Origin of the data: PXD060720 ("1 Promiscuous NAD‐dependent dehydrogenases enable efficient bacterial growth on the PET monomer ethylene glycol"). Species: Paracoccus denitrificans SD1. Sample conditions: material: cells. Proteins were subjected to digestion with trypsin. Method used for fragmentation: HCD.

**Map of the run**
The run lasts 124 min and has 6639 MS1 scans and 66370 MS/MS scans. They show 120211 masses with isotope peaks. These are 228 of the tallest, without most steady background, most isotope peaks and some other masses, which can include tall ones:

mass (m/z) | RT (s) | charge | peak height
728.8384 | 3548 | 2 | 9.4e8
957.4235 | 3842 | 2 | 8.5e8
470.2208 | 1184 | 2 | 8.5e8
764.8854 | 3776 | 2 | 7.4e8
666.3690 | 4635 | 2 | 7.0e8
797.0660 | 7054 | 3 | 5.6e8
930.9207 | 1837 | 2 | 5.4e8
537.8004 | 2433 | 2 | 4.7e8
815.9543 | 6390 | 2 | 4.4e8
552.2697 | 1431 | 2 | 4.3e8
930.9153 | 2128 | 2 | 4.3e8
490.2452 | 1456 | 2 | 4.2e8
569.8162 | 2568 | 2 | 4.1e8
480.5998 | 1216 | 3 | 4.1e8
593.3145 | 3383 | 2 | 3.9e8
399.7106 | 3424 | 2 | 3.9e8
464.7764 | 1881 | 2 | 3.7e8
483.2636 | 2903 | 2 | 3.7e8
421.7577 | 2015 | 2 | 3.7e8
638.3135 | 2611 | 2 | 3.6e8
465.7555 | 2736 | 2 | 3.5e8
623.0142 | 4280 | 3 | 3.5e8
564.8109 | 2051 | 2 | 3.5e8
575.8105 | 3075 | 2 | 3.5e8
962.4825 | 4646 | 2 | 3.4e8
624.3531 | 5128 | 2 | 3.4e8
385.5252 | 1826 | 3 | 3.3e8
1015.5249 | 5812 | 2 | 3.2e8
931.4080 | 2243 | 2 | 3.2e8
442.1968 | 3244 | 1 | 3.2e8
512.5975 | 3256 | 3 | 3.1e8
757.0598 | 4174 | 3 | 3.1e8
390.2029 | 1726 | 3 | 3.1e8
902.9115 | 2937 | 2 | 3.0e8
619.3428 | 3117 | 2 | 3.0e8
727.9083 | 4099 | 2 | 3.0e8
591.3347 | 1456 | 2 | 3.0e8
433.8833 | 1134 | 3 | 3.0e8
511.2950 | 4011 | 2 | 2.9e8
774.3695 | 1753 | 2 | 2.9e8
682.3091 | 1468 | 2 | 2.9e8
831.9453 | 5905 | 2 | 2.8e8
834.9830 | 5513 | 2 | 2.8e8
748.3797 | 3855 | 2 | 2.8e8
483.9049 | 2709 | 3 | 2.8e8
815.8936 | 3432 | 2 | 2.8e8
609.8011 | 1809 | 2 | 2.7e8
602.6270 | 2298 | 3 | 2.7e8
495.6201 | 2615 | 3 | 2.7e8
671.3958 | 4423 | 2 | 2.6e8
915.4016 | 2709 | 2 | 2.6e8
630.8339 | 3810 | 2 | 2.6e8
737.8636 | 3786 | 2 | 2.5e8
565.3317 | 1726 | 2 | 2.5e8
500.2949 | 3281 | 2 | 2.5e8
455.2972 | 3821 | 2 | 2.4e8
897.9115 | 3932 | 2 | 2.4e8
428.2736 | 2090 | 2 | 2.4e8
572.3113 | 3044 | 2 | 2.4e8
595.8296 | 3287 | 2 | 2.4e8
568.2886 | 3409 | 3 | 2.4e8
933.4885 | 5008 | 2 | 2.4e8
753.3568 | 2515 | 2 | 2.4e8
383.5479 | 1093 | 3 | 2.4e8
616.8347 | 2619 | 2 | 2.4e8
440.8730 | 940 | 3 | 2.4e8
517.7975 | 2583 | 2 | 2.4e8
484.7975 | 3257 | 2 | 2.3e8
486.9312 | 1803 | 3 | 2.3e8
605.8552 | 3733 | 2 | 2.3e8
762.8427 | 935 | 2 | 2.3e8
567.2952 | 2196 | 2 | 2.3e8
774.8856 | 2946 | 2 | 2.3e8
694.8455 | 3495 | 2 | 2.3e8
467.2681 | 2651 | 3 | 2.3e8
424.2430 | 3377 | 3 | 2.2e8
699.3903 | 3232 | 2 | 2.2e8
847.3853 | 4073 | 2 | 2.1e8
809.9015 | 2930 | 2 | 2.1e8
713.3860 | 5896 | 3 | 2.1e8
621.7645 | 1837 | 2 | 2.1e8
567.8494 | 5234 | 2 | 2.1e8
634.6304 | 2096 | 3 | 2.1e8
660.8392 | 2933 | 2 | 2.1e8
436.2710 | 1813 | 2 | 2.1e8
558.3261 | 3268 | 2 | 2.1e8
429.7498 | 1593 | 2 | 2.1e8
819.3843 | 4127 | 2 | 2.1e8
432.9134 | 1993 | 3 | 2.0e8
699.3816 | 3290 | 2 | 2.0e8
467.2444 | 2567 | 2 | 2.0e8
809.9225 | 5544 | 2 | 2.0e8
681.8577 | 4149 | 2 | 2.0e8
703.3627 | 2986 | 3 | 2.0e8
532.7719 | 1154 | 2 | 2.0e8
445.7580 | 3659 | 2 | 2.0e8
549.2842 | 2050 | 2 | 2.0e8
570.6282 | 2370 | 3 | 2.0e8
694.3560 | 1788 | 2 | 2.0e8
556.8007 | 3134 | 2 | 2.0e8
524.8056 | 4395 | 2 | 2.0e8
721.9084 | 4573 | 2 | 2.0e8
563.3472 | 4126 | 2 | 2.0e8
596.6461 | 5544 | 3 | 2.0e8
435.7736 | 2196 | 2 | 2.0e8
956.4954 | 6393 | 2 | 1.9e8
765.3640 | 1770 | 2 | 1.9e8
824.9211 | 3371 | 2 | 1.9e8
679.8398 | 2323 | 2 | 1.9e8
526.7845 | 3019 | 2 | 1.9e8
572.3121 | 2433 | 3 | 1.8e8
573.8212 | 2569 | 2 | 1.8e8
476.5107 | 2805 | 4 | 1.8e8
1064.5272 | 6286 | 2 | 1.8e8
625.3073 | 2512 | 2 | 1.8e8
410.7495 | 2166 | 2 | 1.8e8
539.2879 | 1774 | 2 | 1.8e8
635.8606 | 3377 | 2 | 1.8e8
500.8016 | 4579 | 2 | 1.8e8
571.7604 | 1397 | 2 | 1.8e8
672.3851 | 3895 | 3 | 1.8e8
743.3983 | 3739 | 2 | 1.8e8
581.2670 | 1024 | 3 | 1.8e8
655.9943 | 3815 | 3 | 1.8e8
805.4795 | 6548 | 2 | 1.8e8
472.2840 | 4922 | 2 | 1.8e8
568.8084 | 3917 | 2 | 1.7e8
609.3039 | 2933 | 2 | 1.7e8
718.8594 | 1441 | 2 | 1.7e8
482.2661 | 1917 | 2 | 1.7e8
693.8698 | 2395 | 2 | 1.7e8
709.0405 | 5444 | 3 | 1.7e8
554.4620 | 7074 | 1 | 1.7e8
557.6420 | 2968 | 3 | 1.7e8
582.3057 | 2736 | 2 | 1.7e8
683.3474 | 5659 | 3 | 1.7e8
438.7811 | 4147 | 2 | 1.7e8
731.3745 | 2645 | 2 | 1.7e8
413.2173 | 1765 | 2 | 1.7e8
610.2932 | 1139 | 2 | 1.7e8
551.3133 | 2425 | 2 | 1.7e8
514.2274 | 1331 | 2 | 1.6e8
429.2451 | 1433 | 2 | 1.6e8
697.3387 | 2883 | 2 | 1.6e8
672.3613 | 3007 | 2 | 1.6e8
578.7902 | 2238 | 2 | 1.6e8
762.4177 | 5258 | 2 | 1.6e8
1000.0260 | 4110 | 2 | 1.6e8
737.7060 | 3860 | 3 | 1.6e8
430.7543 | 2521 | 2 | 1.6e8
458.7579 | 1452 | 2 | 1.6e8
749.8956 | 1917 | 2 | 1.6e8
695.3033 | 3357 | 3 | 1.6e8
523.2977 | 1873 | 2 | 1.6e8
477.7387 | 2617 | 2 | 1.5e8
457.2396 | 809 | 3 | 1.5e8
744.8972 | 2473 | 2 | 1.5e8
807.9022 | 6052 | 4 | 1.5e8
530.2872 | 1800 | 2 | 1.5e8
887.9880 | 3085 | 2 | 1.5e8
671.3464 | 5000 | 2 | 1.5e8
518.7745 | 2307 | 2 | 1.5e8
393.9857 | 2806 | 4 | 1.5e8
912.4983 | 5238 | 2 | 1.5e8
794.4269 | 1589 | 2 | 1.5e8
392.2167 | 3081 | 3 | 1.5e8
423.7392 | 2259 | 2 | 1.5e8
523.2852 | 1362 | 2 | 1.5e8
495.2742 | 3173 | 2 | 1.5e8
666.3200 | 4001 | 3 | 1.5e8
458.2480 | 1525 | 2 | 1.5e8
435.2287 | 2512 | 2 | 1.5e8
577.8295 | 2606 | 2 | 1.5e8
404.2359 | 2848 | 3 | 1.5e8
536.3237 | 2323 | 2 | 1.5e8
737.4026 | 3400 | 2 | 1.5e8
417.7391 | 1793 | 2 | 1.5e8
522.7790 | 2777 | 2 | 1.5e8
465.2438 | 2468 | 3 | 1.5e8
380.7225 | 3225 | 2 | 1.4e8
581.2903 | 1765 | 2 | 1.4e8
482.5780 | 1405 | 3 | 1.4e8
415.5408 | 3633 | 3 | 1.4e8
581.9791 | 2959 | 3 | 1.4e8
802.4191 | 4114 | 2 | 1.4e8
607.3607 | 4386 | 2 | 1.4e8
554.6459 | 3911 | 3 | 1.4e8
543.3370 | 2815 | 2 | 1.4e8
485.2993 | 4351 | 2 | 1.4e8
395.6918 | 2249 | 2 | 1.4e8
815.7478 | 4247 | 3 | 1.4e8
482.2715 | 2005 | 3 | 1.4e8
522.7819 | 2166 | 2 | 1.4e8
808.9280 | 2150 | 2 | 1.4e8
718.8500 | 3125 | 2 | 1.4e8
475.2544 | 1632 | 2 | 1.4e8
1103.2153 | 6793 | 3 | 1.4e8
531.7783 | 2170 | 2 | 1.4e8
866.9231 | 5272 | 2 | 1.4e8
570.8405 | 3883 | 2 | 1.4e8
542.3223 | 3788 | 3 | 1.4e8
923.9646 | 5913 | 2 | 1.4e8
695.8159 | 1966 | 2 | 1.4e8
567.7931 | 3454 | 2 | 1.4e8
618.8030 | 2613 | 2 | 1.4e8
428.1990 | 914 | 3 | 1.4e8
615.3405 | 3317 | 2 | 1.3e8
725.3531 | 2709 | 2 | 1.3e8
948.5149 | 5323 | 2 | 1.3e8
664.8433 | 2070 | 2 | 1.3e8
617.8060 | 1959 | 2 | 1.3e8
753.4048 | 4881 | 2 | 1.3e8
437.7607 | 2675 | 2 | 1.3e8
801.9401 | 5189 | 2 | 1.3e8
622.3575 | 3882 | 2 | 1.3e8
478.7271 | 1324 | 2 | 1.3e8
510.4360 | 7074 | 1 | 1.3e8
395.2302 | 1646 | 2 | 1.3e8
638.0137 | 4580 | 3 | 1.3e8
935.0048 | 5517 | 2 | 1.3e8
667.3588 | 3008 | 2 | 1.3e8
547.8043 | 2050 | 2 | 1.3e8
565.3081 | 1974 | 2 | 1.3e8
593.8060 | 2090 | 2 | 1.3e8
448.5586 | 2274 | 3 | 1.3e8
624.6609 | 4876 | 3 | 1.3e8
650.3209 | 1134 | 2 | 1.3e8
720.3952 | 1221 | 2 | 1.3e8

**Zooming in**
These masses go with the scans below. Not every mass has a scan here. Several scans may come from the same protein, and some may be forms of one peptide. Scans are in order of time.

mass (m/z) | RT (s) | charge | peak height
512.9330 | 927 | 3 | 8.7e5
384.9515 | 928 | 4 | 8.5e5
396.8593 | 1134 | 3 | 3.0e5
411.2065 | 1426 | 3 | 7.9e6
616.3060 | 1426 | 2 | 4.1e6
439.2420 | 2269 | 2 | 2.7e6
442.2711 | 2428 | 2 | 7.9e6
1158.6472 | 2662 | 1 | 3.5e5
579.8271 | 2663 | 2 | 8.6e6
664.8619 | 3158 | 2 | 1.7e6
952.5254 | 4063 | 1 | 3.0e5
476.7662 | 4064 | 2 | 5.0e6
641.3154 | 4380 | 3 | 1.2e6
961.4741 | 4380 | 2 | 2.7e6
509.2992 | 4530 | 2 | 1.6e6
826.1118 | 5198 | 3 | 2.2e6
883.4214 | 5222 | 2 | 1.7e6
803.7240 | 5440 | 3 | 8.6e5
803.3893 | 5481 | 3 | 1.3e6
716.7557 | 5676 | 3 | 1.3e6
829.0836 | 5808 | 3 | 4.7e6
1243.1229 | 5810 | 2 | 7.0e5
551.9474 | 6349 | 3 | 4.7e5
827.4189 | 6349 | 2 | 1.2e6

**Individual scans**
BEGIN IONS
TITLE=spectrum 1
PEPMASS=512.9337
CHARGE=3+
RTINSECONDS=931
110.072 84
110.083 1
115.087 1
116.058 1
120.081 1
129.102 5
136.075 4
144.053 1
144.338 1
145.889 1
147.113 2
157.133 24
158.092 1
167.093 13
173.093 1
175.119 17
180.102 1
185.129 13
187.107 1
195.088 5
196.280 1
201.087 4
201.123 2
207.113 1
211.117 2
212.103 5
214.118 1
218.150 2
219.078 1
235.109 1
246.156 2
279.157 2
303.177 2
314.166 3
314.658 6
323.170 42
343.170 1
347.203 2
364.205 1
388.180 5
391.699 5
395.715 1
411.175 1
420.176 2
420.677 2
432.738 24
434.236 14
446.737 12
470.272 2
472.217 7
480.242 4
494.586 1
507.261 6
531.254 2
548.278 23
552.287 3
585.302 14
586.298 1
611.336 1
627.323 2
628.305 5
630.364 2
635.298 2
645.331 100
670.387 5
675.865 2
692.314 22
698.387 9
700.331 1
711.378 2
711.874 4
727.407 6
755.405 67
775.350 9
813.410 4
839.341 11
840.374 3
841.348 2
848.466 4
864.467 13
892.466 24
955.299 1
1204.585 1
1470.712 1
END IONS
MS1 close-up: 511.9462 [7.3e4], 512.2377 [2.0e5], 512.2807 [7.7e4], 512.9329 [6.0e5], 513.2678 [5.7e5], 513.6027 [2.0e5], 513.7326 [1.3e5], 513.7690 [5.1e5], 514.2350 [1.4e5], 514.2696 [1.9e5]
Peak labels:
175.119: y1 +R
246.156: y2 +A
347.203: y3 +T
434.236: y4 +S
548.278: y5 +N
645.331: y6 +P
323.170: y6(2+)
391.699: y7(2+) +H
343.170: b3 +ARD
472.217: b4 +E
585.302: b5 +L
698.387: b6 +I
755.405: b7 +G
892.466: b8 +H
446.737: b8(2+)
552.287: b10(2+) +PN
158.092: y1-NH3
531.254: y5-NH3
627.323: y6-H2O
628.305: y6-NH3
314.166: y6-H2O(2+)
314.658: y6-NH3(2+)
211.117: b2-NH3
670.387: a6
727.407: a7
864.467: a8
507.261: prec-NH3(3+)
167.093: int GH-CO
173.093: int TA
195.088: int GH
212.103: int PN
110.072: imm H
Peptide matches:
1) ARDELIGHPNSTAR, probability 0.99
From: Gamma-glutamyl kinase (Pden_3871, A1B8U3)

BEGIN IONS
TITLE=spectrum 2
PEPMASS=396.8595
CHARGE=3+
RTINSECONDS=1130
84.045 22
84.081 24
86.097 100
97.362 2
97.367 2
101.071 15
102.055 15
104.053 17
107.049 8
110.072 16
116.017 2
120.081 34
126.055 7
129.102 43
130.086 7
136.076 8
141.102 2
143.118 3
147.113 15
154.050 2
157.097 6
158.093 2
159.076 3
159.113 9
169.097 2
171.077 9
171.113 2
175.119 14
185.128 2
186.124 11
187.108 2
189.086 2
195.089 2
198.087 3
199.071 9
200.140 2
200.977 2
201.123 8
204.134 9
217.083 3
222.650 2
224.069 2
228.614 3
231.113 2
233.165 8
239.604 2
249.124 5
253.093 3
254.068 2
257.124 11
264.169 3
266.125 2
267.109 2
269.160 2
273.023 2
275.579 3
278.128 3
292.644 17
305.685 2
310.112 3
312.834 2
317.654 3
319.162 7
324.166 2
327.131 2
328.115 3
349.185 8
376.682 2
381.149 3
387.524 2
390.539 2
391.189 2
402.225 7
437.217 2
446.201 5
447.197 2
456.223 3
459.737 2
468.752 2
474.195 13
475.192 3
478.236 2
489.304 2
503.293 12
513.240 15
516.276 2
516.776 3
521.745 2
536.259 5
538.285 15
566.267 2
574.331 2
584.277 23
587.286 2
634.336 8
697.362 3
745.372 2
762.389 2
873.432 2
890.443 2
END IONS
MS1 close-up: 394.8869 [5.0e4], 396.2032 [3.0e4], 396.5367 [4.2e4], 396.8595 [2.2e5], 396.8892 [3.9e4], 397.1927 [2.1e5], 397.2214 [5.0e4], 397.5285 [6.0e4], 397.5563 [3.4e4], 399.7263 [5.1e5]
Peak labels:
147.113: y1 +K
204.134: y2 +G
319.162: y3 +D
456.223: y4 +H
228.614: y4(2+)
513.240: y5 +G
257.124: y5(2+)
584.277: y6 +A
292.644: y6(2+)
697.362: y7 +L
349.185: y7(2+)
129.102: y1-H2O
130.086: y1-NH3
186.124: y2-H2O
187.108: y2-NH3
566.267: y6-H2O
478.236: y9-H2O(2+)
521.745: y10-H2O(2+)
198.087: b2-H2O
199.071: b2-NH3
327.131: b3-H2O
328.115: b3-NH3
474.195: b4-H2O
587.286: b5-H2O
101.071: a1
391.189: prec-NH3(3+)
185.128: int LA
189.086: int SE-CO
195.089: int GH
217.083: int SE
253.093: int HD
266.125: int AGH
310.112: int GHD
381.149: int AGHD
84.045: imm E-H2O
84.081: imm K-NH3
86.097: imm L/I
102.055: imm E
110.072: imm H
120.081: imm F
Peptide matches:
1) QSEFLAGHDGK, probability 0.99
From: Gamma-glutamyl kinase (Pden_3871, A1B8U3)

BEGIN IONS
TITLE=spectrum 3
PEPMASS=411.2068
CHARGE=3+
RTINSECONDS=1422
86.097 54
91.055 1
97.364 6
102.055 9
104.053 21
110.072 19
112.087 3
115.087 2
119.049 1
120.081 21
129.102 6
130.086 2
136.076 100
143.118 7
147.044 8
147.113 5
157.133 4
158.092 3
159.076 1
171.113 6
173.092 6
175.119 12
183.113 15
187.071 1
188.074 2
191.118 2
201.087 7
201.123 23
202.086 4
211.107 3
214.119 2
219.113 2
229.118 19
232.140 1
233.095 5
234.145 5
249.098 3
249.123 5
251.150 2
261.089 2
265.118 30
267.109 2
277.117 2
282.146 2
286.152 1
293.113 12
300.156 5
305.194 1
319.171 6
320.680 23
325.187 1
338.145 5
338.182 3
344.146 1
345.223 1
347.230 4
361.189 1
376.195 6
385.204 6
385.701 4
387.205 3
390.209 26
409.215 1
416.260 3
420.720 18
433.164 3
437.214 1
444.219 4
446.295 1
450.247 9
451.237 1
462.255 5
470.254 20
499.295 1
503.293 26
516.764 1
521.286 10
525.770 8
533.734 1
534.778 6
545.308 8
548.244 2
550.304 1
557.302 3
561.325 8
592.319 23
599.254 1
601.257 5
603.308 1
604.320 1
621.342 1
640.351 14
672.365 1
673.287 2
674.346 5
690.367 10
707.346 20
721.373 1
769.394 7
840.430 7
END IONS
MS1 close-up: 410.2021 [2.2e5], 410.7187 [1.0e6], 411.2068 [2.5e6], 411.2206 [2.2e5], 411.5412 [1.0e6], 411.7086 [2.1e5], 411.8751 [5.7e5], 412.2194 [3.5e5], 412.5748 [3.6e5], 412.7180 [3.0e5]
Peak labels:
175.119: y1 +R
232.140: y2 +G
319.171: y3 +S
390.209: y4 +A
503.293: y5 +L
640.351: y6 +H
320.680: y6(2+)
769.394: y7 +E
385.204: y7(2+)
840.430: y8 +A
420.720: y8(2+)
470.254: y9(2+) +V
534.778: y10(2+) +E
293.113: b2 +YE
158.092: y1-NH3
376.195: y7-H2O(2+)
525.770: y10-H2O(2+)
265.118: a2
143.118: int VA-CO
159.076: int AS
171.113: int VA
173.092: int AE-CO
201.087: int AE
201.123: int EV-CO
211.107: int EV-H2O
229.118: int EV
249.098: int EH-H2O
251.150: int HL
267.109: int EH
282.146: int EVA-H2O
300.156: int EVA
338.145: int AEH
437.214: int VAEH
86.097: imm L/I
102.055: imm E
110.072: imm H
112.087: imm R-NH3
136.076: imm Y
Peptide matches:
1) YEVAEHLASGR, probability 0.99
From: Transcriptional regulator, LysR family (Pden_4256, A1B9X6)

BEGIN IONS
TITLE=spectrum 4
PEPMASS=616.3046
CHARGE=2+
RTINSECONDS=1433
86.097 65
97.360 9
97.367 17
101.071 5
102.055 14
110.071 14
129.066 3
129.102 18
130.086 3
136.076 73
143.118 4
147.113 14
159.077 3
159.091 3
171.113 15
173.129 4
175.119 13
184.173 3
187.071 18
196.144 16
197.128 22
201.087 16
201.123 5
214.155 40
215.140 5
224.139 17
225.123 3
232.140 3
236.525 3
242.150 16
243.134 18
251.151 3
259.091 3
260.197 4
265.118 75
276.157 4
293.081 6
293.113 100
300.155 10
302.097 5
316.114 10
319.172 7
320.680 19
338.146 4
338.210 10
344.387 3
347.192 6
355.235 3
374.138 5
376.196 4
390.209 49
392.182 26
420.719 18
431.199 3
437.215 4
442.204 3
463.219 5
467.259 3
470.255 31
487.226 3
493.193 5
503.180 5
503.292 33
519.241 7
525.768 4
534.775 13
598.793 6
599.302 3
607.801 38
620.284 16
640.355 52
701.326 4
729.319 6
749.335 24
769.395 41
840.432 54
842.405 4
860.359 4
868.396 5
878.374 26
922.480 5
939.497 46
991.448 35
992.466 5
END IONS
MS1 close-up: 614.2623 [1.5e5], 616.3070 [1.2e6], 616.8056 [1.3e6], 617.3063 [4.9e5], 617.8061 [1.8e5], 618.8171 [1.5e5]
The same neutral mass as scan 3, in a different charge state and at about the same time. Recurring here: scan 3's y5, y6, y6(2+), y7, y8, y8(2+), y9(2+) and y10(2+).
Peak labels:
175.119: y1 +R
232.140: y2 +G
319.172: y3 +S
390.209: y4 +A
503.292: y5 +L
640.355: y6 +H
320.680: y6(2+)
769.395: y7 +E
840.432: y8 +A
420.719: y8(2+)
939.497: y9 +V
470.255: y9(2+)
534.775: y10(2+) +E
293.113: b2 +YE
392.182: b3 +V
463.219: b4 +A
729.319: b6 +EH
842.405: b7 +L
376.196: y7-H2O(2+)
922.480: y9-NH3
525.768: y10-H2O(2+)
265.118: a2
701.326: a6
143.118: int VA-CO
159.077: int AS
171.113: int VA
201.087: int AE
251.151: int HL
300.155: int EVA
338.146: int AEH
437.215: int VAEH
86.097: imm L/I
102.055: imm E
110.071: imm H
136.076: imm Y
Peptide matches:
1) YEVAEHLASGR, probability 0.99
From: Transcriptional regulator, LysR family (Pden_4256, A1B9X6)
Probably mixed in: QLLEETGDAEK/2 at m/z 616.80, with y1 147.113, b2 242.150, y2 276.157, y3 347.192, b3 355.235, y5 519.241, y6 620.284, y7 749.335, y8 878.374

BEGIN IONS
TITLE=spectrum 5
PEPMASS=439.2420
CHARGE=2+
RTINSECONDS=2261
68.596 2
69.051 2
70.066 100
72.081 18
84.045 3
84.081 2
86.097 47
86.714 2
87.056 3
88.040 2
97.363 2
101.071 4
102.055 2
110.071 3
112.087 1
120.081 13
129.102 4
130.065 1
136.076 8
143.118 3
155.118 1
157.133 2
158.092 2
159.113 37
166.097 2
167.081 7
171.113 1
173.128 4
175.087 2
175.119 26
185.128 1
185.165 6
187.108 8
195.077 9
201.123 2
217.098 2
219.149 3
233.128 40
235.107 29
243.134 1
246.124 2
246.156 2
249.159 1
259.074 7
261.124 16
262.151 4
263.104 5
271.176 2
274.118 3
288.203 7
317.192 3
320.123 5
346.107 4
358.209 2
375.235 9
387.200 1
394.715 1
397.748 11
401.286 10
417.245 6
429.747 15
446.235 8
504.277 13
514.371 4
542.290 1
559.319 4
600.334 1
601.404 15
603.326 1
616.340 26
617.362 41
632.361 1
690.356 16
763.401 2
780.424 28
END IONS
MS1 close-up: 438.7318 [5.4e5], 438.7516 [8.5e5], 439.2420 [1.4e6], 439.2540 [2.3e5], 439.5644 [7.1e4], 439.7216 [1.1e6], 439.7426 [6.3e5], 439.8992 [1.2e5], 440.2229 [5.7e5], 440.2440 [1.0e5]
Peak labels:
175.119: y1 +R
288.203: y2 +L
375.235: y3 +S
504.277: y4 +E
617.362: y5 +L
780.424: y6 +Y
261.124: b2 +PY
158.092: y1-NH3
271.176: y2-NH3
358.209: y3-NH3
600.334: y5-NH3
763.401: y6-NH3
233.128: a2
173.128: int SL-CO
201.123: int SL
243.134: int LE
70.066: imm P
84.045: imm E-H2O
86.097: imm L/I
102.055: imm E
112.087: imm R-NH3
136.076: imm Y
Peptide matches:
1) PYLESLR, probability 0.99
From: Transcriptional regulator, LysR family (Pden_4256, A1B9X6)
Probably mixed in: DFGLEAAR/2 at m/z 439.72, with y2 246.156, b2 263.104, y3 317.192, b3 320.123, y4 446.235, y5 559.319, y6 616.340

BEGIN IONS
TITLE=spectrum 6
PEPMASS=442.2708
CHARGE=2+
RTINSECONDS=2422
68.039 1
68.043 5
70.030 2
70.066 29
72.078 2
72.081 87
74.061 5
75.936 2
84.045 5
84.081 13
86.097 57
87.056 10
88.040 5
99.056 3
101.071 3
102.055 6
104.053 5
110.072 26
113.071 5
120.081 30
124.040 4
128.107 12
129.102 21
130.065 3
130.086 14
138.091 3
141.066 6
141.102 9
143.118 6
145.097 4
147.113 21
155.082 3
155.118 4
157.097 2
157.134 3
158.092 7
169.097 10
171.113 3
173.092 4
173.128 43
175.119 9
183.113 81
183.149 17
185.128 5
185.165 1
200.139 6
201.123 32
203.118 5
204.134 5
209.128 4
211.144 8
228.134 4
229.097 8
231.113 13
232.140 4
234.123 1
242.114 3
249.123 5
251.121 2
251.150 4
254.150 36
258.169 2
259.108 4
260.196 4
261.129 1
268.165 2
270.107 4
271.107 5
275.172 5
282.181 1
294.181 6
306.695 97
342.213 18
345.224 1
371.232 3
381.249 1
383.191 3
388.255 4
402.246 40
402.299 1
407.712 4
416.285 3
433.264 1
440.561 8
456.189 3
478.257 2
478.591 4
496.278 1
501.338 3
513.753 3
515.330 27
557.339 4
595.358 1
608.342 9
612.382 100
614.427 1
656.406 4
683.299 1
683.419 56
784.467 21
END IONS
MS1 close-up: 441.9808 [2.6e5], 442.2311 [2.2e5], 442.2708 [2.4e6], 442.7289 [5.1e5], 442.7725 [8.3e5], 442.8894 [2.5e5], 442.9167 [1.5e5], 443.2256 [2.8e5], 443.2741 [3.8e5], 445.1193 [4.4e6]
Peak labels:
175.119: y1 +R
232.140: y2 +G
345.224: y3 +L
402.246: y4 +G
515.330: y5 +L
258.169: y5(2+)
612.382: y6 +P
306.695: y6(2+)
683.419: y7 +A
342.213: y7(2+)
784.467: y8 +T
201.123: b2 +VT
158.092: y1-NH3
595.358: y6-NH3
183.113: b2-H2O
254.150: b3-H2O
173.128: a2
433.264: prec-H2O(2+)
141.102: int AP-CO
143.118: int LG-CO
145.097: int TA-CO
155.082: int TA-H2O
169.097: int AP
171.113: int LG
173.092: int TA
183.149: int PL-CO
211.144: int PL
228.134: int GLG
268.165: int PLG
282.181: int APL
381.249: int PLGL
70.066: imm P
72.081: imm V
74.061: imm T
86.097: imm L/I
Peptide matches:
1) VTAPLGLGR, probability 0.99
From: Transcriptional regulator, LysR family (Pden_4256, A1B9X6)

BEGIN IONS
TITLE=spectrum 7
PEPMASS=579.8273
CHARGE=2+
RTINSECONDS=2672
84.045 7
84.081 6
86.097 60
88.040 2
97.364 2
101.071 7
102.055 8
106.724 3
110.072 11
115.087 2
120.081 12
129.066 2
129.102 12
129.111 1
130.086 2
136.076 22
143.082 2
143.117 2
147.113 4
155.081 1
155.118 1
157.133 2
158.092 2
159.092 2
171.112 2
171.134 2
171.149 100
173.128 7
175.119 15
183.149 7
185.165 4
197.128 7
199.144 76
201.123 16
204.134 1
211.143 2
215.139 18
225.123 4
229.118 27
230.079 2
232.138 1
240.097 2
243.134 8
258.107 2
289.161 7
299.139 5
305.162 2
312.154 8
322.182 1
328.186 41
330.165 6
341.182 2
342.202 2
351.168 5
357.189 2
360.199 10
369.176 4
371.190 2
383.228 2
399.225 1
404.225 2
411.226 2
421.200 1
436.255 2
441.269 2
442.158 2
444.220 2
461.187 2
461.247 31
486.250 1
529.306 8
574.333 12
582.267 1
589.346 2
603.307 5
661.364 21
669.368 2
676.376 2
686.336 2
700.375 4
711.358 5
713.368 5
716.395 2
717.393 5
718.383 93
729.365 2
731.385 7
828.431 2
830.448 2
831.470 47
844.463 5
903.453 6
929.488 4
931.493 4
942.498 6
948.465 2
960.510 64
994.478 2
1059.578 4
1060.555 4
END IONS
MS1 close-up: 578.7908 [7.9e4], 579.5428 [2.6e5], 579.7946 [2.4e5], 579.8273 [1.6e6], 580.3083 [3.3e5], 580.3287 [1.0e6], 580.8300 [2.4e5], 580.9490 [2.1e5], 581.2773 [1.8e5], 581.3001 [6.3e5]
Peak labels:
175.119: y1 +R
232.138: y2 +G
289.161: y3 +G
360.199: y4 +A
461.247: y5 +T
574.333: y6 +I
661.364: y7 +S
718.383: y8 +G
831.470: y9 +L
960.510: y10 +E
1059.578: y11 +V
199.144: b2 +VV
328.186: b3 +E
441.269: b4 +L
158.092: y1-NH3
444.220: y5-NH3
322.182: y7-H2O(2+)
700.375: y8-H2O
942.498: y10-H2O
171.149: a2
101.071: int AG-CO
129.066: int AG
143.117: int LG-CO
171.112: int LG
173.128: int SI-CO
197.128: int IT-H2O
201.123: int SI
215.139: int IT
229.118: int VE
342.202: int VEL
399.225: int VELG
84.045: imm E-H2O
86.097: imm L/I
102.055: imm E
Peptide matches:
1) VVELGSITAGGR, probability 0.99
From: Transcriptional regulator, LysR family (Pden_4256, A1B9X6)
Probably mixed in: IEQIGNADQIHDHPASPFVAR/4 at m/z 579.54, with b2 243.134, b3 371.190, y5 589.346, y6 676.376, y8 844.463

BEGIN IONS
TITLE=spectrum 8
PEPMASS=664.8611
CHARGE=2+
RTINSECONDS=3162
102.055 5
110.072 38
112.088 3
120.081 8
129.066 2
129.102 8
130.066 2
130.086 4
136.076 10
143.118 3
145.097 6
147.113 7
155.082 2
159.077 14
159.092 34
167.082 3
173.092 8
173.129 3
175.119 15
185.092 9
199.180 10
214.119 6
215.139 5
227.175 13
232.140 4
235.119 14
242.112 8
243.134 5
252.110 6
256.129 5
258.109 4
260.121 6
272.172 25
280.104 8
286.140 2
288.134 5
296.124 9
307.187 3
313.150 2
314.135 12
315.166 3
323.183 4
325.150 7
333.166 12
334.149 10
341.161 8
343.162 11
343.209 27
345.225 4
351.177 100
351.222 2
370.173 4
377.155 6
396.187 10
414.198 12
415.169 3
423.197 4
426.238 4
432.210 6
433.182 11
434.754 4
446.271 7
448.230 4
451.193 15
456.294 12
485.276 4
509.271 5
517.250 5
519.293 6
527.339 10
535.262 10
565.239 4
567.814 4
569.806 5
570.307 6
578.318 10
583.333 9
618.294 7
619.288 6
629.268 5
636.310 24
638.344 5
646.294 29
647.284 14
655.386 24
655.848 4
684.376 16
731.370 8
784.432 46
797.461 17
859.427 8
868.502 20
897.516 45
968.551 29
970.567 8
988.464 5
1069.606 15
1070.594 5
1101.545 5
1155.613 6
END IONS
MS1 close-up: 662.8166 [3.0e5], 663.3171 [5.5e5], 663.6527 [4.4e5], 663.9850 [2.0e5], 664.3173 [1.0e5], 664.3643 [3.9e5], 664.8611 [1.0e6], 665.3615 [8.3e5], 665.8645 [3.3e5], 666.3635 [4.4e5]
Peak labels:
175.119: y1 +R
272.172: y2 +P
343.209: y3 +A
456.294: y4 +L
655.386: y6 +QA
784.432: y7 +E
897.516: y8 +L
968.551: y9 +A
1069.606: y10 +T
159.077: b2 +TG
260.121: b3 +T
432.210: b5 +TA
242.112: b3-H2O
343.162: b4-H2O
414.198: b5-H2O
102.055: imm E
112.088: imm R-NH3
Peptide matches:
1) TGTTALEQALAPR, probability 0.99
From: Gamma-glutamyl kinase (Pden_3871, A1B8U3)

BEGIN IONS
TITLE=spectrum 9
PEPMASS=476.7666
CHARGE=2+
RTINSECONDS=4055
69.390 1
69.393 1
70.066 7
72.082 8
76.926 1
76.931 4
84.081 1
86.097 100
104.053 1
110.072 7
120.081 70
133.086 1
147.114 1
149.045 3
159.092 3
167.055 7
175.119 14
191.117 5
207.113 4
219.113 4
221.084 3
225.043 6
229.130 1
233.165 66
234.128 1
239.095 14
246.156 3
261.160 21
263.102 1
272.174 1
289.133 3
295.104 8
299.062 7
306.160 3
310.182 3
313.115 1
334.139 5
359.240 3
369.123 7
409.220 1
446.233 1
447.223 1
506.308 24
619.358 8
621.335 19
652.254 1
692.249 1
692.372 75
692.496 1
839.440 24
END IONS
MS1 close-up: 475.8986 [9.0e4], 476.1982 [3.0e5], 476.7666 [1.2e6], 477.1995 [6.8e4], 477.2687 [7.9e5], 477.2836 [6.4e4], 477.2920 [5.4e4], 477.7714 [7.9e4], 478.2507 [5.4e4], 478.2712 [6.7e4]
Peak labels:
175.119: y1 +R
246.156: y2 +A
359.240: y3 +I
506.308: y4 +F
621.335: y5 +D
692.372: y6 +A
839.440: y7 +F
261.160: b2 +LF
447.223: b4 +AD
229.130: y2-NH3
233.165: a2
191.117: int FA-CO
219.113: int FA
263.102: int DF
334.139: int FAD
86.097: imm L/I
120.081: imm F
Peptide matches:
1) LFADFIAR, probability 0.99
From: Transcriptional regulator, LysR family (Pden_4256, A1B9X6)

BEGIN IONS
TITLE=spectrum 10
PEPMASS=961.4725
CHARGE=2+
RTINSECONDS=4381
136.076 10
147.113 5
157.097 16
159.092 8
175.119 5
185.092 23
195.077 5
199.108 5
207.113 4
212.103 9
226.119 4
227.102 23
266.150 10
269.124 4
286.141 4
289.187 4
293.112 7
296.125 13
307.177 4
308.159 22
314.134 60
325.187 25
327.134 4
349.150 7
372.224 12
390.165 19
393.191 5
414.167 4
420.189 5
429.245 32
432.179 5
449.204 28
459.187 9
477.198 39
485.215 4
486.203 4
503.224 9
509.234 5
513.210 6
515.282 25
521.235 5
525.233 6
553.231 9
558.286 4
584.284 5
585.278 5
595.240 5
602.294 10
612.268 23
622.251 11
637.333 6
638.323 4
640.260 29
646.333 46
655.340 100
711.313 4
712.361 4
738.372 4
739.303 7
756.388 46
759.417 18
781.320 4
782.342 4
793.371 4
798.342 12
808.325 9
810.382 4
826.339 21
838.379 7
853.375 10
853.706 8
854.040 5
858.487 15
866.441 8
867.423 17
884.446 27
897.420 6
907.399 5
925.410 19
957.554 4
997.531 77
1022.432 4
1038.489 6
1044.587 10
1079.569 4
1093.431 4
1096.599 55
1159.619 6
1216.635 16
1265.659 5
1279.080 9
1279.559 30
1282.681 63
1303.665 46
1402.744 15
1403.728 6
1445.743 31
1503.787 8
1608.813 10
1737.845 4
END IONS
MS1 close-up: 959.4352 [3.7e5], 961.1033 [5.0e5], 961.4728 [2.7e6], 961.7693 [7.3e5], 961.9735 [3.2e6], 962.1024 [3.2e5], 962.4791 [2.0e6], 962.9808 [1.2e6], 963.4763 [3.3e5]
Peak labels:
147.113: y1 +K
372.224: y3 +PQ
429.245: y4 +G
558.286: y5 +E
655.340: y6 +P
756.388: y7 +T
884.446: y8 +Q
997.531: y9 +L
1096.599: y10 +V
1282.681: y11 +W
1445.743: y12 +Y
1608.813: y13 +Y
1737.845: y14 +E
185.092: b2 +SP
314.134: b3 +E
477.198: b4 +Y
640.260: b5 +Y
826.339: b6 +W
925.410: b7 +V
1038.489: b8 +L
637.333: y6-H2O
738.372: y7-H2O
866.441: y8-H2O
867.423: y8-NH3
1079.569: y10-NH3
1265.659: y11-NH3
296.125: b3-H2O
459.187: b4-H2O
622.251: b5-H2O
808.325: b6-H2O
907.399: b7-H2O
157.097: a2
286.141: a3
449.204: a4
612.268: a5
798.342: a6
897.420: a7
199.108: int TP
226.119: int PQ
227.102: int PE
293.112: int EY
327.134: int YY
390.165: int PEY
509.234: int PEGPQ
513.210: int YYW
553.231: int PEYY
739.303: int PEYYW
838.379: int PEYYWV
136.076: imm Y
159.092: imm W
Peptide matches:
1) SPEYYWVLQTPEGPQK, probability 0.99
From: Transcriptional regulator, LysR family (Pden_4256, A1B9X6)
Probably mixed in: SFNATVSGDSVVLPGVMSR/2 at m/z 961.99, with y1 175.119, b3 349.150, y3 393.191, b4 420.189, b5 521.235, y6 646.333, y7 759.417, y8 858.487, y9 957.554, y10 1044.587, y11 1159.619, y12 1216.635, y13 1303.665, y14 1402.744, y15 1503.787

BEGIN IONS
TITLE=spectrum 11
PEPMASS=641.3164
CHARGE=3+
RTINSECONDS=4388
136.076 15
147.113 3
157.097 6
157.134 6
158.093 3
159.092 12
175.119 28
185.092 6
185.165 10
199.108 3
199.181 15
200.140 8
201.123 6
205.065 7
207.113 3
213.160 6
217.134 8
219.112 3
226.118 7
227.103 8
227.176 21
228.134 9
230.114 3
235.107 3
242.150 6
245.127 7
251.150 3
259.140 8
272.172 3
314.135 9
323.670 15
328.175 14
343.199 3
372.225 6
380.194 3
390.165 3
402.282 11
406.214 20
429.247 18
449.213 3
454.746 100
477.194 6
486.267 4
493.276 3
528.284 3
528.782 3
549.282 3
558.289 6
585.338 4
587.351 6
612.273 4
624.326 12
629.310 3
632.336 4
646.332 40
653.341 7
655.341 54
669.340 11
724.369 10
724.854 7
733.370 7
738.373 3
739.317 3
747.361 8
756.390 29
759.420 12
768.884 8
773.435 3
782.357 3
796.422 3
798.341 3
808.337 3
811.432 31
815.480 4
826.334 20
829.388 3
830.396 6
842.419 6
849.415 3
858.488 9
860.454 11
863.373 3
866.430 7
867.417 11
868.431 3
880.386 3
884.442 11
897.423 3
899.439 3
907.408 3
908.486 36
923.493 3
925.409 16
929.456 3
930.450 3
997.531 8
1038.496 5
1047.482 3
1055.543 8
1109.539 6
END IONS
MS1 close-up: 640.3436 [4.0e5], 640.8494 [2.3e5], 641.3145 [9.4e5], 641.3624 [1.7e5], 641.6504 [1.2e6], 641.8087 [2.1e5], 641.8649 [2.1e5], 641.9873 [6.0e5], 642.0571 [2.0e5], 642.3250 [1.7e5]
Same neutral mass as scan 10, at another charge and at about the same time. Shared peaks include scan 10's y1, y3, y4, y5, y6, y7, y8 and y9.
Peak labels:
147.113: y1 +K
372.225: y3 +PQ
429.247: y4 +G
558.289: y5 +E
655.341: y6 +P
328.175: y6(2+)
756.390: y7 +T
884.442: y8 +Q
997.531: y9 +L
185.092: b2 +SP
314.135: b3 +E
477.194: b4 +Y
826.334: b6 +YW
925.409: b7 +V
1038.496: b8 +L
738.373: y7-H2O
866.430: y8-H2O
867.417: y8-NH3
808.337: b6-H2O
907.408: b7-H2O
157.097: a2
343.199: int LQT
390.165: int PEY
136.076: imm Y
159.092: imm W
Peptide matches:
1) SPEYYWVLQTPEGPQK, probability 0.99
From: Transcriptional regulator, LysR family (Pden_4256, A1B9X6)
Probably mixed in: ILFPPEVPVDR/2 at m/z 641.36, with y1 175.119, b2 227.176, y4 486.267, y5 585.338, y7 811.432, y8 908.486

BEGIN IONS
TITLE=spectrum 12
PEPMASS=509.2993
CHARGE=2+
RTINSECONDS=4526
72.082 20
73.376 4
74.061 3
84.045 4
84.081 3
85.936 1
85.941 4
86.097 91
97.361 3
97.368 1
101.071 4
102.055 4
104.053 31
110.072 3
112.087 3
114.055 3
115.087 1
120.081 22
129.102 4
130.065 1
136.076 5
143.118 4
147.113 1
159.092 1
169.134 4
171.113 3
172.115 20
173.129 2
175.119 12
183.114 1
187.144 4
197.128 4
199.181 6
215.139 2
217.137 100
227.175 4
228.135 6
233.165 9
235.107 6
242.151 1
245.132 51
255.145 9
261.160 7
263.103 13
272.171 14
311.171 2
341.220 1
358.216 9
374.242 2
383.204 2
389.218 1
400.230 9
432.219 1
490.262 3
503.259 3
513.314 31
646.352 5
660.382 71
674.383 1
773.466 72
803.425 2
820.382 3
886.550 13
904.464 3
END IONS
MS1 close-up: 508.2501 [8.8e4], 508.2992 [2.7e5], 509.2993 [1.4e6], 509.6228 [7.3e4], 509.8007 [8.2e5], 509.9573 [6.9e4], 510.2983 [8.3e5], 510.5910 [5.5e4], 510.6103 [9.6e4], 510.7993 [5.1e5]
Peak labels:
175.119: y1 +R
272.171: y2 +P
400.230: y3 +Q
513.314: y4 +L
660.382: y5 +F
773.466: y6 +I
886.550: y7 +L
245.132: b2 +ML
358.216: b3 +I
255.145: y2-NH3
383.204: y3-NH3
217.137: a2
199.181: int LI-CO
227.175: int LI
233.165: int IF-CO
242.151: int LQ
261.160: int IF
374.242: int LIF
389.218: int FLQ
84.045: imm Q-NH3
86.097: imm L/I
101.071: imm Q
104.053: imm M
112.087: imm R-NH3
120.081: imm F
Peptide matches:
1) MLIFLQPR, probability 0.99
From: Gamma-glutamyl kinase (Pden_3871, A1B8U3)

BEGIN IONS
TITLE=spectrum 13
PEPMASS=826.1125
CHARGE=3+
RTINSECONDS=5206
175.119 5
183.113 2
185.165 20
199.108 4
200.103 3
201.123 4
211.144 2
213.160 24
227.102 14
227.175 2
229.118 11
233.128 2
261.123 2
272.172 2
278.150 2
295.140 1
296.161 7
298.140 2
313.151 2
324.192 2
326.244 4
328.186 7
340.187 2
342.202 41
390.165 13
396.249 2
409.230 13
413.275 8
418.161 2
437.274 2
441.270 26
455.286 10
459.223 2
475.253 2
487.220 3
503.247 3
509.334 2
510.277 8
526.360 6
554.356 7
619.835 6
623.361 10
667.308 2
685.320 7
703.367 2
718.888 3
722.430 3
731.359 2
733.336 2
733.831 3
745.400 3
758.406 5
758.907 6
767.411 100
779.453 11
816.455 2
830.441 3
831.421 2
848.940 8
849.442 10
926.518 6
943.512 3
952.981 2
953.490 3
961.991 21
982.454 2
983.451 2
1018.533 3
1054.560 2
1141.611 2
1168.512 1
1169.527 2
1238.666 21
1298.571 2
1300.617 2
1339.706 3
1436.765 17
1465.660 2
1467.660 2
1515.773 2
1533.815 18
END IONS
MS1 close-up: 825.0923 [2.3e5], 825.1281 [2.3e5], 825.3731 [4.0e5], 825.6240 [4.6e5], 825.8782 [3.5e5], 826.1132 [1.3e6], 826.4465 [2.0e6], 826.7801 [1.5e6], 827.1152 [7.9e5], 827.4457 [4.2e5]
Peak labels:
175.119: y1 +R
409.230: y3 +PH
510.277: y4 +T
623.361: y5 +L
722.430: y6 +V
779.453: y7 +G
926.518: y8 +F
1141.611: y10 +SQ
619.835: y11(2+) +P
1339.706: y12 +T
1436.765: y13 +P
718.888: y13(2+)
1533.815: y14 +P
767.411: y14(2+)
848.940: y15(2+) +Y
961.991: y17(2+) +PE
1018.533: y18(2+) +L
213.160: b2 +LV
342.202: b3 +E
441.270: b4 +V
554.356: b5 +L
943.512: b8 +PEY
1238.666: b11 +PPT
758.406: y14-H2O(2+)
952.981: y17-H2O(2+)
324.192: b3-H2O
185.165: a2
413.275: a4
526.360: a5
199.108: int PT
201.123: int VE-CO
211.144: int LP
227.102: int PE
229.118: int VE
233.128: int YP-CO
261.123: int YP
278.150: int PPT-H2O
295.140: int PSQ-H2O
296.161: int PPT
313.151: int PSQ
328.186: int VEV
340.187: int LPE
390.165: int PEY
459.223: int YPPT
487.220: int PEYP
503.247: int LPEY
685.320: int PEYPPT
758.907: y14-H2O(2+) iso1
849.442: y15(2+) iso1
953.490: y17-H2O(2+) iso1
Peptide matches:
1) LVEVLPEYPPTPSQFGVLTPHR, probability 0.99
From: Transcriptional regulator, LysR family (Pden_4256, A1B9X6)

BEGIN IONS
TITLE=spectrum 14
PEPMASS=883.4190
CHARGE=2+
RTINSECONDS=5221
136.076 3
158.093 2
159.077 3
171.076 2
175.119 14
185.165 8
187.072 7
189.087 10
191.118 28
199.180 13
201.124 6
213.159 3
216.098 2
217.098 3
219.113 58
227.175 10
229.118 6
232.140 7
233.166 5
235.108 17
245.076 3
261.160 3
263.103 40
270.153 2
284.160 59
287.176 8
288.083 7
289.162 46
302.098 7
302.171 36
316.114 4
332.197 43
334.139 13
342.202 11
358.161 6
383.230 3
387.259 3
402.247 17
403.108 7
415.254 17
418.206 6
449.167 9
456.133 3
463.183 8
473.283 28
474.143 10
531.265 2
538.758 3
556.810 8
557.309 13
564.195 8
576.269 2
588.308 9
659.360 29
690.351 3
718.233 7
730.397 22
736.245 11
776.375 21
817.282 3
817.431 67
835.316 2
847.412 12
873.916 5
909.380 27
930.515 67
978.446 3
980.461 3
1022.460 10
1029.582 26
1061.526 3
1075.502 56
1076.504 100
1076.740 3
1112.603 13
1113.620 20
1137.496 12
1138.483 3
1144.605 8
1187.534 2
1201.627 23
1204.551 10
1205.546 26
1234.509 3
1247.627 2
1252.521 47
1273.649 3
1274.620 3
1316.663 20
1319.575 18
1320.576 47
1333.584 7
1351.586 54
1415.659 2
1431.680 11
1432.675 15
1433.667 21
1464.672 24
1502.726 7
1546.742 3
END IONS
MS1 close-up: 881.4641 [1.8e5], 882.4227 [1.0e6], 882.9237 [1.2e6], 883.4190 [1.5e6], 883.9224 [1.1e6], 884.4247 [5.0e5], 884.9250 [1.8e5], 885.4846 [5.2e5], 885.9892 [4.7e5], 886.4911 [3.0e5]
Peak labels:
175.119: y1 +R
232.140: y2 +G
289.162: y3 +G
402.247: y4 +L
473.283: y5 +A
659.360: y6 +W
730.397: y7 +A
817.431: y8 +S
930.515: y9 +L
1029.582: y10 +V
1144.605: y11 +D
1201.627: y12 +G
1316.663: y13 +D
1431.680: y14 +D
1502.726: y15 +A
263.103: b2 +FD
334.139: b3 +A
449.167: b4 +D
564.195: b5 +D
736.245: b7 +GD
835.316: b8 +V
158.093: y1-NH3
718.233: b7-H2O
235.108: a2
873.916: prec-H2O(2+)
288.083: int DDG
302.098: int DAD
403.108: int DDGD
1432.675: y14 iso1
1433.667: y14 iso2
Peptide matches:
1) FDADDGDVLSAWALGGR with an M+1 precursor, probability 0.90
From: Transcriptional regulator, LysR family (Pden_4256, A1B9X6)

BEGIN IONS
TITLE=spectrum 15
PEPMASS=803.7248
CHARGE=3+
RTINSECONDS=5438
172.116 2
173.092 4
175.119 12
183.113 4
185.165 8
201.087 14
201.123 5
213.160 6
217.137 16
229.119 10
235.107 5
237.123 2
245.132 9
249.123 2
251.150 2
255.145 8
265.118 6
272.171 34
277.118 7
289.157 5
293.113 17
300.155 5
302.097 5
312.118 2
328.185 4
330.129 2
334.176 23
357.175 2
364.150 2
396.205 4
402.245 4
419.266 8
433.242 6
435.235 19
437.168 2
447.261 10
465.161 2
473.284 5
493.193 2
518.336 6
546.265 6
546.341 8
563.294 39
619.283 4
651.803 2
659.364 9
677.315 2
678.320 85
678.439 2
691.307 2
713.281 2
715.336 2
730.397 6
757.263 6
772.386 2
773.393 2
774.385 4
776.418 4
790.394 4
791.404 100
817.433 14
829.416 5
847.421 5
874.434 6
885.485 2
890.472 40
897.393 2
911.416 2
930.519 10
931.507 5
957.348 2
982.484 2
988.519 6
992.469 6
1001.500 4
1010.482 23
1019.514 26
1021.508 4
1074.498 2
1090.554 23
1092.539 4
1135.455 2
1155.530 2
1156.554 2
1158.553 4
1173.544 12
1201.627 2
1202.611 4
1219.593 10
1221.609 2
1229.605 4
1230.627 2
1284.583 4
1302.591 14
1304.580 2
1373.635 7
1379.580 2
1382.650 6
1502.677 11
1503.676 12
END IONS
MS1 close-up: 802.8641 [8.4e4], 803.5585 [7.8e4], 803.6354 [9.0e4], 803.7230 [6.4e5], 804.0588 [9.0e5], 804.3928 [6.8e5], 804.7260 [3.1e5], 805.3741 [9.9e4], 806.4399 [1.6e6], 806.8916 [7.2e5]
Peak labels:
175.119: y1 +R
289.157: y3 +GG
402.245: y4 +L
473.284: y5 +A
659.364: y6 +W
730.397: y7 +A
817.433: y8 +S
930.519: y9 +L
1201.627: y12 +GDV
245.132: b2 +ML
791.404: b7
396.205: b7(2+)
1379.580: b13
773.393: b7-H2O
774.385: b7-NH3
1074.498: b10-H2O
217.137: a2
302.097: int DAD
328.185: int LVN(deam)
Peptide matches:
1) MLVN(deam)GKFDADDGDVLSAWALGGR with an M+1 precursor, probability 0.90
From: Transcriptional regulator, LysR family (Pden_4256, A1B9X6)

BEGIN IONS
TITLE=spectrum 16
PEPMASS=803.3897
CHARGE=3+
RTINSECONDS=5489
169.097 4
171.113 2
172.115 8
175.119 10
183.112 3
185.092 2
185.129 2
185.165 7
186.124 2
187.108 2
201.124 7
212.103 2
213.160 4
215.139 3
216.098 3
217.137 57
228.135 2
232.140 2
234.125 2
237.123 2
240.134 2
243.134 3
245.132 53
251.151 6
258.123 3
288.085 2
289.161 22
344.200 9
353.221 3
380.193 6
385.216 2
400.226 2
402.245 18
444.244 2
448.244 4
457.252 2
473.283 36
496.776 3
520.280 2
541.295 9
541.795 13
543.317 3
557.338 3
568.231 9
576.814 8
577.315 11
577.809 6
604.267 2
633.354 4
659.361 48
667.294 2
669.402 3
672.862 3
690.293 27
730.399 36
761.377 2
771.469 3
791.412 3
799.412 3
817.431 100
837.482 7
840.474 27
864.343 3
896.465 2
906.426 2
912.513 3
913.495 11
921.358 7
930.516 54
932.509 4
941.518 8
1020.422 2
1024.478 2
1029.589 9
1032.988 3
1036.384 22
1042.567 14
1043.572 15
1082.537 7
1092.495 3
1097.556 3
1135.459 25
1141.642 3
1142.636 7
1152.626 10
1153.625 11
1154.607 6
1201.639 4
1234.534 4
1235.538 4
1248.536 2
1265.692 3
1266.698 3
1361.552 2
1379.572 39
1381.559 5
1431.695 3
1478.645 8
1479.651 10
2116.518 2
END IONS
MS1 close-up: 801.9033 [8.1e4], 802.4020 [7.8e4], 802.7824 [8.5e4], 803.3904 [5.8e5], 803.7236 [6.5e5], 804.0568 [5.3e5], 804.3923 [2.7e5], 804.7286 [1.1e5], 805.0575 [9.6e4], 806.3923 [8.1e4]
Peak labels:
175.119: y1 +R
232.140: y2 +G
289.161: y3 +G
402.245: y4 +L
473.283: y5 +A
659.361: y6 +W
730.399: y7 +A
817.431: y8 +S
930.516: y9 +L
1029.589: y10 +V
1201.639: y12 +GD
1431.695: y14 +DD
1032.988: y20(2+)
245.132: b2 +ML
344.200: b3 +V
791.412: b7
1092.495: b10 +DAD
604.267: b11(2+) +D
1379.572: b13 +GD
690.293: b13(2+)
1478.645: b14 +V
385.216: y4-NH3
799.412: y8-H2O
912.513: y9-H2O
913.495: y9-NH3
457.252: y9-NH3(2+)
1024.478: y20-NH3(2+)
217.137: a2
171.113: int LG
183.112: int LS-H2O
185.129: int AL
185.165: int LV-CO
186.124: int GK
201.124: int LS
213.160: int LV
228.135: int LGG
258.123: int AW
288.085: int DDG
1479.651: b14 iso1
Peptide matches:
1) MLVN(deam)GKFDADDGDVLSAWALGGR, probability 0.95
From: Transcriptional regulator, LysR family (Pden_4256, A1B9X6)

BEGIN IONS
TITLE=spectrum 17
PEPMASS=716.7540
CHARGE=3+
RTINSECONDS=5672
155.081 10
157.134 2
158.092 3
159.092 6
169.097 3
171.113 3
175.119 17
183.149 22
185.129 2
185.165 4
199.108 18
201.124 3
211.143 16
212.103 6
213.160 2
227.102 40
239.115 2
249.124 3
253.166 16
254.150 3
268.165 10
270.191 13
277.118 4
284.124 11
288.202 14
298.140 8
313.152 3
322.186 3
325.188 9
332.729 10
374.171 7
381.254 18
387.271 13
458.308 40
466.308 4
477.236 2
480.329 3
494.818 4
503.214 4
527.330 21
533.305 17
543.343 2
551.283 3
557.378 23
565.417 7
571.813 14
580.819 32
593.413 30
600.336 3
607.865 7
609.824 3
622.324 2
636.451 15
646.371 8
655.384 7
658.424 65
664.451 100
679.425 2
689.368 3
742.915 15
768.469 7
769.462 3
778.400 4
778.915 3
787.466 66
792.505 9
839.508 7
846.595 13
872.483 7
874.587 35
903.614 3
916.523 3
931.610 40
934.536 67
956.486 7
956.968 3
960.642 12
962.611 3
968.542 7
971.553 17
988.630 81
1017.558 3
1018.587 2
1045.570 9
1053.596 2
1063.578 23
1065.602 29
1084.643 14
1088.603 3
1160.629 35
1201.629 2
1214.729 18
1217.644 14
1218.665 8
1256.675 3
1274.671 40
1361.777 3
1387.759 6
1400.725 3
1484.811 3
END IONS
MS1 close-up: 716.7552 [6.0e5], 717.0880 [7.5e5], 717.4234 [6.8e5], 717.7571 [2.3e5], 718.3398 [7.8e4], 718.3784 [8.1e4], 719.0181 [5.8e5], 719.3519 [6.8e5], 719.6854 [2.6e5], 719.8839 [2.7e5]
Peak labels:
175.119: y1 +R
288.202: y2 +I
387.271: y3 +V
458.308: y4 +A
557.378: y5 +V
658.424: y6 +T
787.466: y7 +E
934.536: y8 +F
1063.578: y9 +E
1160.629: y10 +P
580.819: y10(2+)
1217.644: y11 +G
1274.671: y12 +G
1387.759: y13 +L
1484.811: y14 +P
742.915: y14(2+)
270.191: b2 +IR
480.329: b4 +PL
593.413: b5 +L
664.451: b6 +A
332.729: b6(2+)
381.254: b7(2+) +P
874.587: b8 +L
931.610: b9 +G
466.308: b9(2+)
988.630: b10 +G
494.818: b10(2+)
543.343: b11(2+) +P
1214.729: b12 +E
607.865: b12(2+)
158.092: y1-NH3
769.462: y7-H2O
916.523: y8-H2O
1045.570: y9-H2O
571.813: y10-H2O(2+)
253.166: b2-NH3
565.417: a5
636.451: a6
846.595: a8
903.614: a9
155.081: int GP
157.134: int LA-CO
169.097: int AP
171.113: int LG
183.149: int PL-CO
185.129: int LA
185.165: int VI-CO
199.108: int PE-CO
201.124: int TV
211.143: int PL
212.103: int GGP
213.160: int VI
227.102: int PE
249.124: int EF-CO
268.165: int PLG
277.118: int EF
284.124: int GPE
325.188: int PLGG
374.171: int PEF
477.236: int FETV
503.214: int PEFE
551.283: int PLGGPE
Peptide matches:
1) IRPLLAPLGGPEFETVAVIR, probability 0.99
From: Gamma-glutamyl kinase (Pden_3871, A1B8U3)
Probably mixed in: KISFEIPGVLPEAIQPVGVR/3 at m/z 717.09, with y5 527.330, y6 655.384, y7 768.469, y8 839.508, b8 872.483, b9 971.553, y10 1065.602, b10 1084.643

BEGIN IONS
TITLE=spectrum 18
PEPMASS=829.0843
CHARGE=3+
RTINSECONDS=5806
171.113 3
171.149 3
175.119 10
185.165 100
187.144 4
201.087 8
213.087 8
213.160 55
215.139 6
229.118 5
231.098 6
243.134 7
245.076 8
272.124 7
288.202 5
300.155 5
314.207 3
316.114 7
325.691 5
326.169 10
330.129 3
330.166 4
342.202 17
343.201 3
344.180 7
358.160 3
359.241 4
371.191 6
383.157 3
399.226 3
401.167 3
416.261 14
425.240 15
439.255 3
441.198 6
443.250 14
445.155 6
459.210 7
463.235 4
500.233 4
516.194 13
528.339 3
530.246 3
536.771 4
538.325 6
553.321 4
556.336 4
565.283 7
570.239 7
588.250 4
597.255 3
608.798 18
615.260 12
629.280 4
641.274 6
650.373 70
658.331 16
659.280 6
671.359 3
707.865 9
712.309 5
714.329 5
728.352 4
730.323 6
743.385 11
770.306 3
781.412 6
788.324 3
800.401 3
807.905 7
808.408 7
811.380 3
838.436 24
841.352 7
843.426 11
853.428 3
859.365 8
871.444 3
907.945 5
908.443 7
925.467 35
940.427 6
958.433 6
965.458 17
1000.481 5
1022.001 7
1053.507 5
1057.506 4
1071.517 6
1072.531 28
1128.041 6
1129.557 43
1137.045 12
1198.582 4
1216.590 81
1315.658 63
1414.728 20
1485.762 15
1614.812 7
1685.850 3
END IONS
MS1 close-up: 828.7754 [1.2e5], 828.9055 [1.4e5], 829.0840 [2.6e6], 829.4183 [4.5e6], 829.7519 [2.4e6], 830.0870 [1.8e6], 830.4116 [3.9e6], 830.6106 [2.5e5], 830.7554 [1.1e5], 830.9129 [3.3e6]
Peak labels:
175.119: y1 +R
288.202: y2 +L
359.241: y3 +A
416.261: y4 +G
553.321: y5 +H
650.373: y6 +P
325.691: y6(2+)
781.412: y7 +M
838.436: y8 +G
925.467: y9 +S
463.235: y9(2+)
1072.531: y10 +F
536.771: y10(2+)
1129.557: y11 +G
565.283: y11(2+)
1216.590: y12 +S
608.798: y12(2+)
1315.658: y13 +V
658.331: y13(2+)
1414.728: y14 +V
707.865: y14(2+)
1485.762: y15 +A
743.385: y15(2+)
1614.812: y16 +E
807.905: y16(2+)
1685.850: y17 +A
843.426: y17(2+)
907.945: y18(2+) +E
965.458: y19(2+) +D
1022.001: y20(2+) +L
1137.045: y22(2+) +ET
213.160: b2 +VI
342.202: b3 +E
443.250: b4 +T
556.336: b5 +L
671.359: b6 +D
800.401: b7 +E
871.444: b8 +A
1000.481: b9 +E
1071.517: b10 +A
908.443: y9-NH3
1198.582: y12-H2O
1128.041: y22-H2O(2+)
425.240: b4-H2O
538.325: b5-H2O
853.428: b8-H2O
1053.507: b10-H2O
185.165: a2
314.207: a3
528.339: a5
171.113: int AV
187.144: int TL-CO
201.087: int EA
213.087: int ET-H2O
215.139: int TL
229.118: int LD
231.098: int ET
243.134: int IE
245.076: int DE
272.124: int AEA
300.155: int EAV
316.114: int DEA
326.169: int IET-H2O
330.129: int EAE
330.166: int TLD
344.180: int IET
358.160: int LDE
371.191: int AEAV
399.226: int EAVV
401.167: int EAEA
445.155: int DEAE
459.210: int ETLD
808.408: y16(2+) iso1
Peptide matches:
1) VIETLDEAEAVVSGFSGMPHGALR, probability 0.99
From: Transcriptional regulator, LysR family (Pden_4256, A1B9X6)

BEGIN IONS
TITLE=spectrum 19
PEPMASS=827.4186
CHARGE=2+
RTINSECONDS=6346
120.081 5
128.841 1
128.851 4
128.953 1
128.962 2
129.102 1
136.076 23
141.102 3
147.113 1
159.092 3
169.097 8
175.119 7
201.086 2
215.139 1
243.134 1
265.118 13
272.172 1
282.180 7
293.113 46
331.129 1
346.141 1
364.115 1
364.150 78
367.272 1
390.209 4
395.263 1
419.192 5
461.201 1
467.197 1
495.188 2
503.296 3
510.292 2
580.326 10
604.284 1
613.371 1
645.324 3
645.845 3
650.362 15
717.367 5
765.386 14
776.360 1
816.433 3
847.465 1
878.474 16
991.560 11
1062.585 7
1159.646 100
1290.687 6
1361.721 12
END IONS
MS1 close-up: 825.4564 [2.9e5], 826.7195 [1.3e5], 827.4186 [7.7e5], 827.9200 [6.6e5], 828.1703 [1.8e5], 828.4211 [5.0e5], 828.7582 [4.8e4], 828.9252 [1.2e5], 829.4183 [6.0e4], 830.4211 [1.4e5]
Peak labels:
175.119: y1 +R
390.209: y3 +SQ
503.296: y4 +L
650.362: y5 +F
765.386: y6 +D
878.474: y7 +I
991.560: y8 +L
1062.585: y9 +A
1159.646: y10 +P
580.326: y10(2+)
1290.687: y11 +M
645.845: y11(2+)
1361.721: y12 +A
293.113: b2 +YE
364.150: b3 +A
495.188: b4 +M
776.360: b7 +PAL
346.141: b3-H2O
265.118: a2
467.197: a4
141.102: int PA-CO
169.097: int PA
201.086: int EA
282.180: int PAL
395.263: int PALI
510.292: int PALID
120.081: imm F
136.076: imm Y
Peptide matches:
1) YEAMPALIDFLSQR, probability 0.99
From: Gamma-glutamyl kinase (Pden_3871, A1B8U3)

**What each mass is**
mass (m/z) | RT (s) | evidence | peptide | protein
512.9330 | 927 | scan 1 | ARDELIGHPNSTAR | Gamma-glutamyl kinase (A1B8U3)
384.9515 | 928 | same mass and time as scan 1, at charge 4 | ARDELIGHPNSTAR | Gamma-glutamyl kinase (A1B8U3)
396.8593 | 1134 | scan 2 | QSEFLAGHDGK | Gamma-glutamyl kinase (A1B8U3)
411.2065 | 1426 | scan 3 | YEVAEHLASGR | Transcriptional regulator, LysR family (A1B9X6)
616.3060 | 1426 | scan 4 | YEVAEHLASGR | Transcriptional regulator, LysR family (A1B9X6)
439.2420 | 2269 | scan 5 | PYLESLR | Transcriptional regulator, LysR family (A1B9X6)
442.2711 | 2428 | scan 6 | VTAPLGLGR | Transcriptional regulator, LysR family (A1B9X6)
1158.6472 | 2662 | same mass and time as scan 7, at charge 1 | VVELGSITAGGR | Transcriptional regulator, LysR family (A1B9X6)
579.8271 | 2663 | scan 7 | VVELGSITAGGR | Transcriptional regulator, LysR family (A1B9X6)
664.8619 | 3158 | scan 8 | TGTTALEQALAPR | Gamma-glutamyl kinase (A1B8U3)
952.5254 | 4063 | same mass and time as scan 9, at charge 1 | LFADFIAR | Transcriptional regulator, LysR family (A1B9X6)
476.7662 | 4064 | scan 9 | LFADFIAR | Transcriptional regulator, LysR family (A1B9X6)
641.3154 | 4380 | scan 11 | SPEYYWVLQTPEGPQK | Transcriptional regulator, LysR family (A1B9X6)
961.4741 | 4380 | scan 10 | SPEYYWVLQTPEGPQK | Transcriptional regulator, LysR family (A1B9X6)
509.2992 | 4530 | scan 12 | MLIFLQPR | Gamma-glutamyl kinase (A1B8U3)
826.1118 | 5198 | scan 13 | LVEVLPEYPPTPSQFGVLTPHR | Transcriptional regulator, LysR family (A1B9X6)
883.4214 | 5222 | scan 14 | FDADDGDVLSAWALGGR with an M+1 precursor | Transcriptional regulator, LysR family (A1B9X6)
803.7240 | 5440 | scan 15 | MLVN(deam)GKFDADDGDVLSAWALGGR with an M+1 precursor | Transcriptional regulator, LysR family (A1B9X6)
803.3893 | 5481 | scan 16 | MLVN(deam)GKFDADDGDVLSAWALGGR | Transcriptional regulator, LysR family (A1B9X6)
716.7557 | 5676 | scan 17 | IRPLLAPLGGPEFETVAVIR | Gamma-glutamyl kinase (A1B8U3)
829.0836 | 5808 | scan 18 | VIETLDEAEAVVSGFSGMPHGALR | Transcriptional regulator, LysR family (A1B9X6)
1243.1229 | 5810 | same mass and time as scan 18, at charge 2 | VIETLDEAEAVVSGFSGMPHGALR | Transcriptional regulator, LysR family (A1B9X6)
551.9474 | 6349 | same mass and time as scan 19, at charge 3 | YEAMPALIDFLSQR | Gamma-glutamyl kinase (A1B8U3)
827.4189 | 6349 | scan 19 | YEAMPALIDFLSQR | Gamma-glutamyl kinase (A1B8U3)

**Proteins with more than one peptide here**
- Scans 1, 2, 8, 12, 17 and 19: 6 peptides of Gamma-glutamyl kinase (Pden_3871, A1B8U3). These scans cover residues 1-8, 17-29, 52-71, 85-98, 123-133 and 142-155 of its 201 residues.
- Scans 3, 4, 5, 6, 7, 9, 10, 11, 13, 14, 15, 16 and 18: 10 peptides of Transcriptional regulator, LysR family (Pden_4256, A1B9X6). These scans cover residues 2-8, 13-24, 72-104, 197-235, 243-275 and 284-291 of its 298 residues.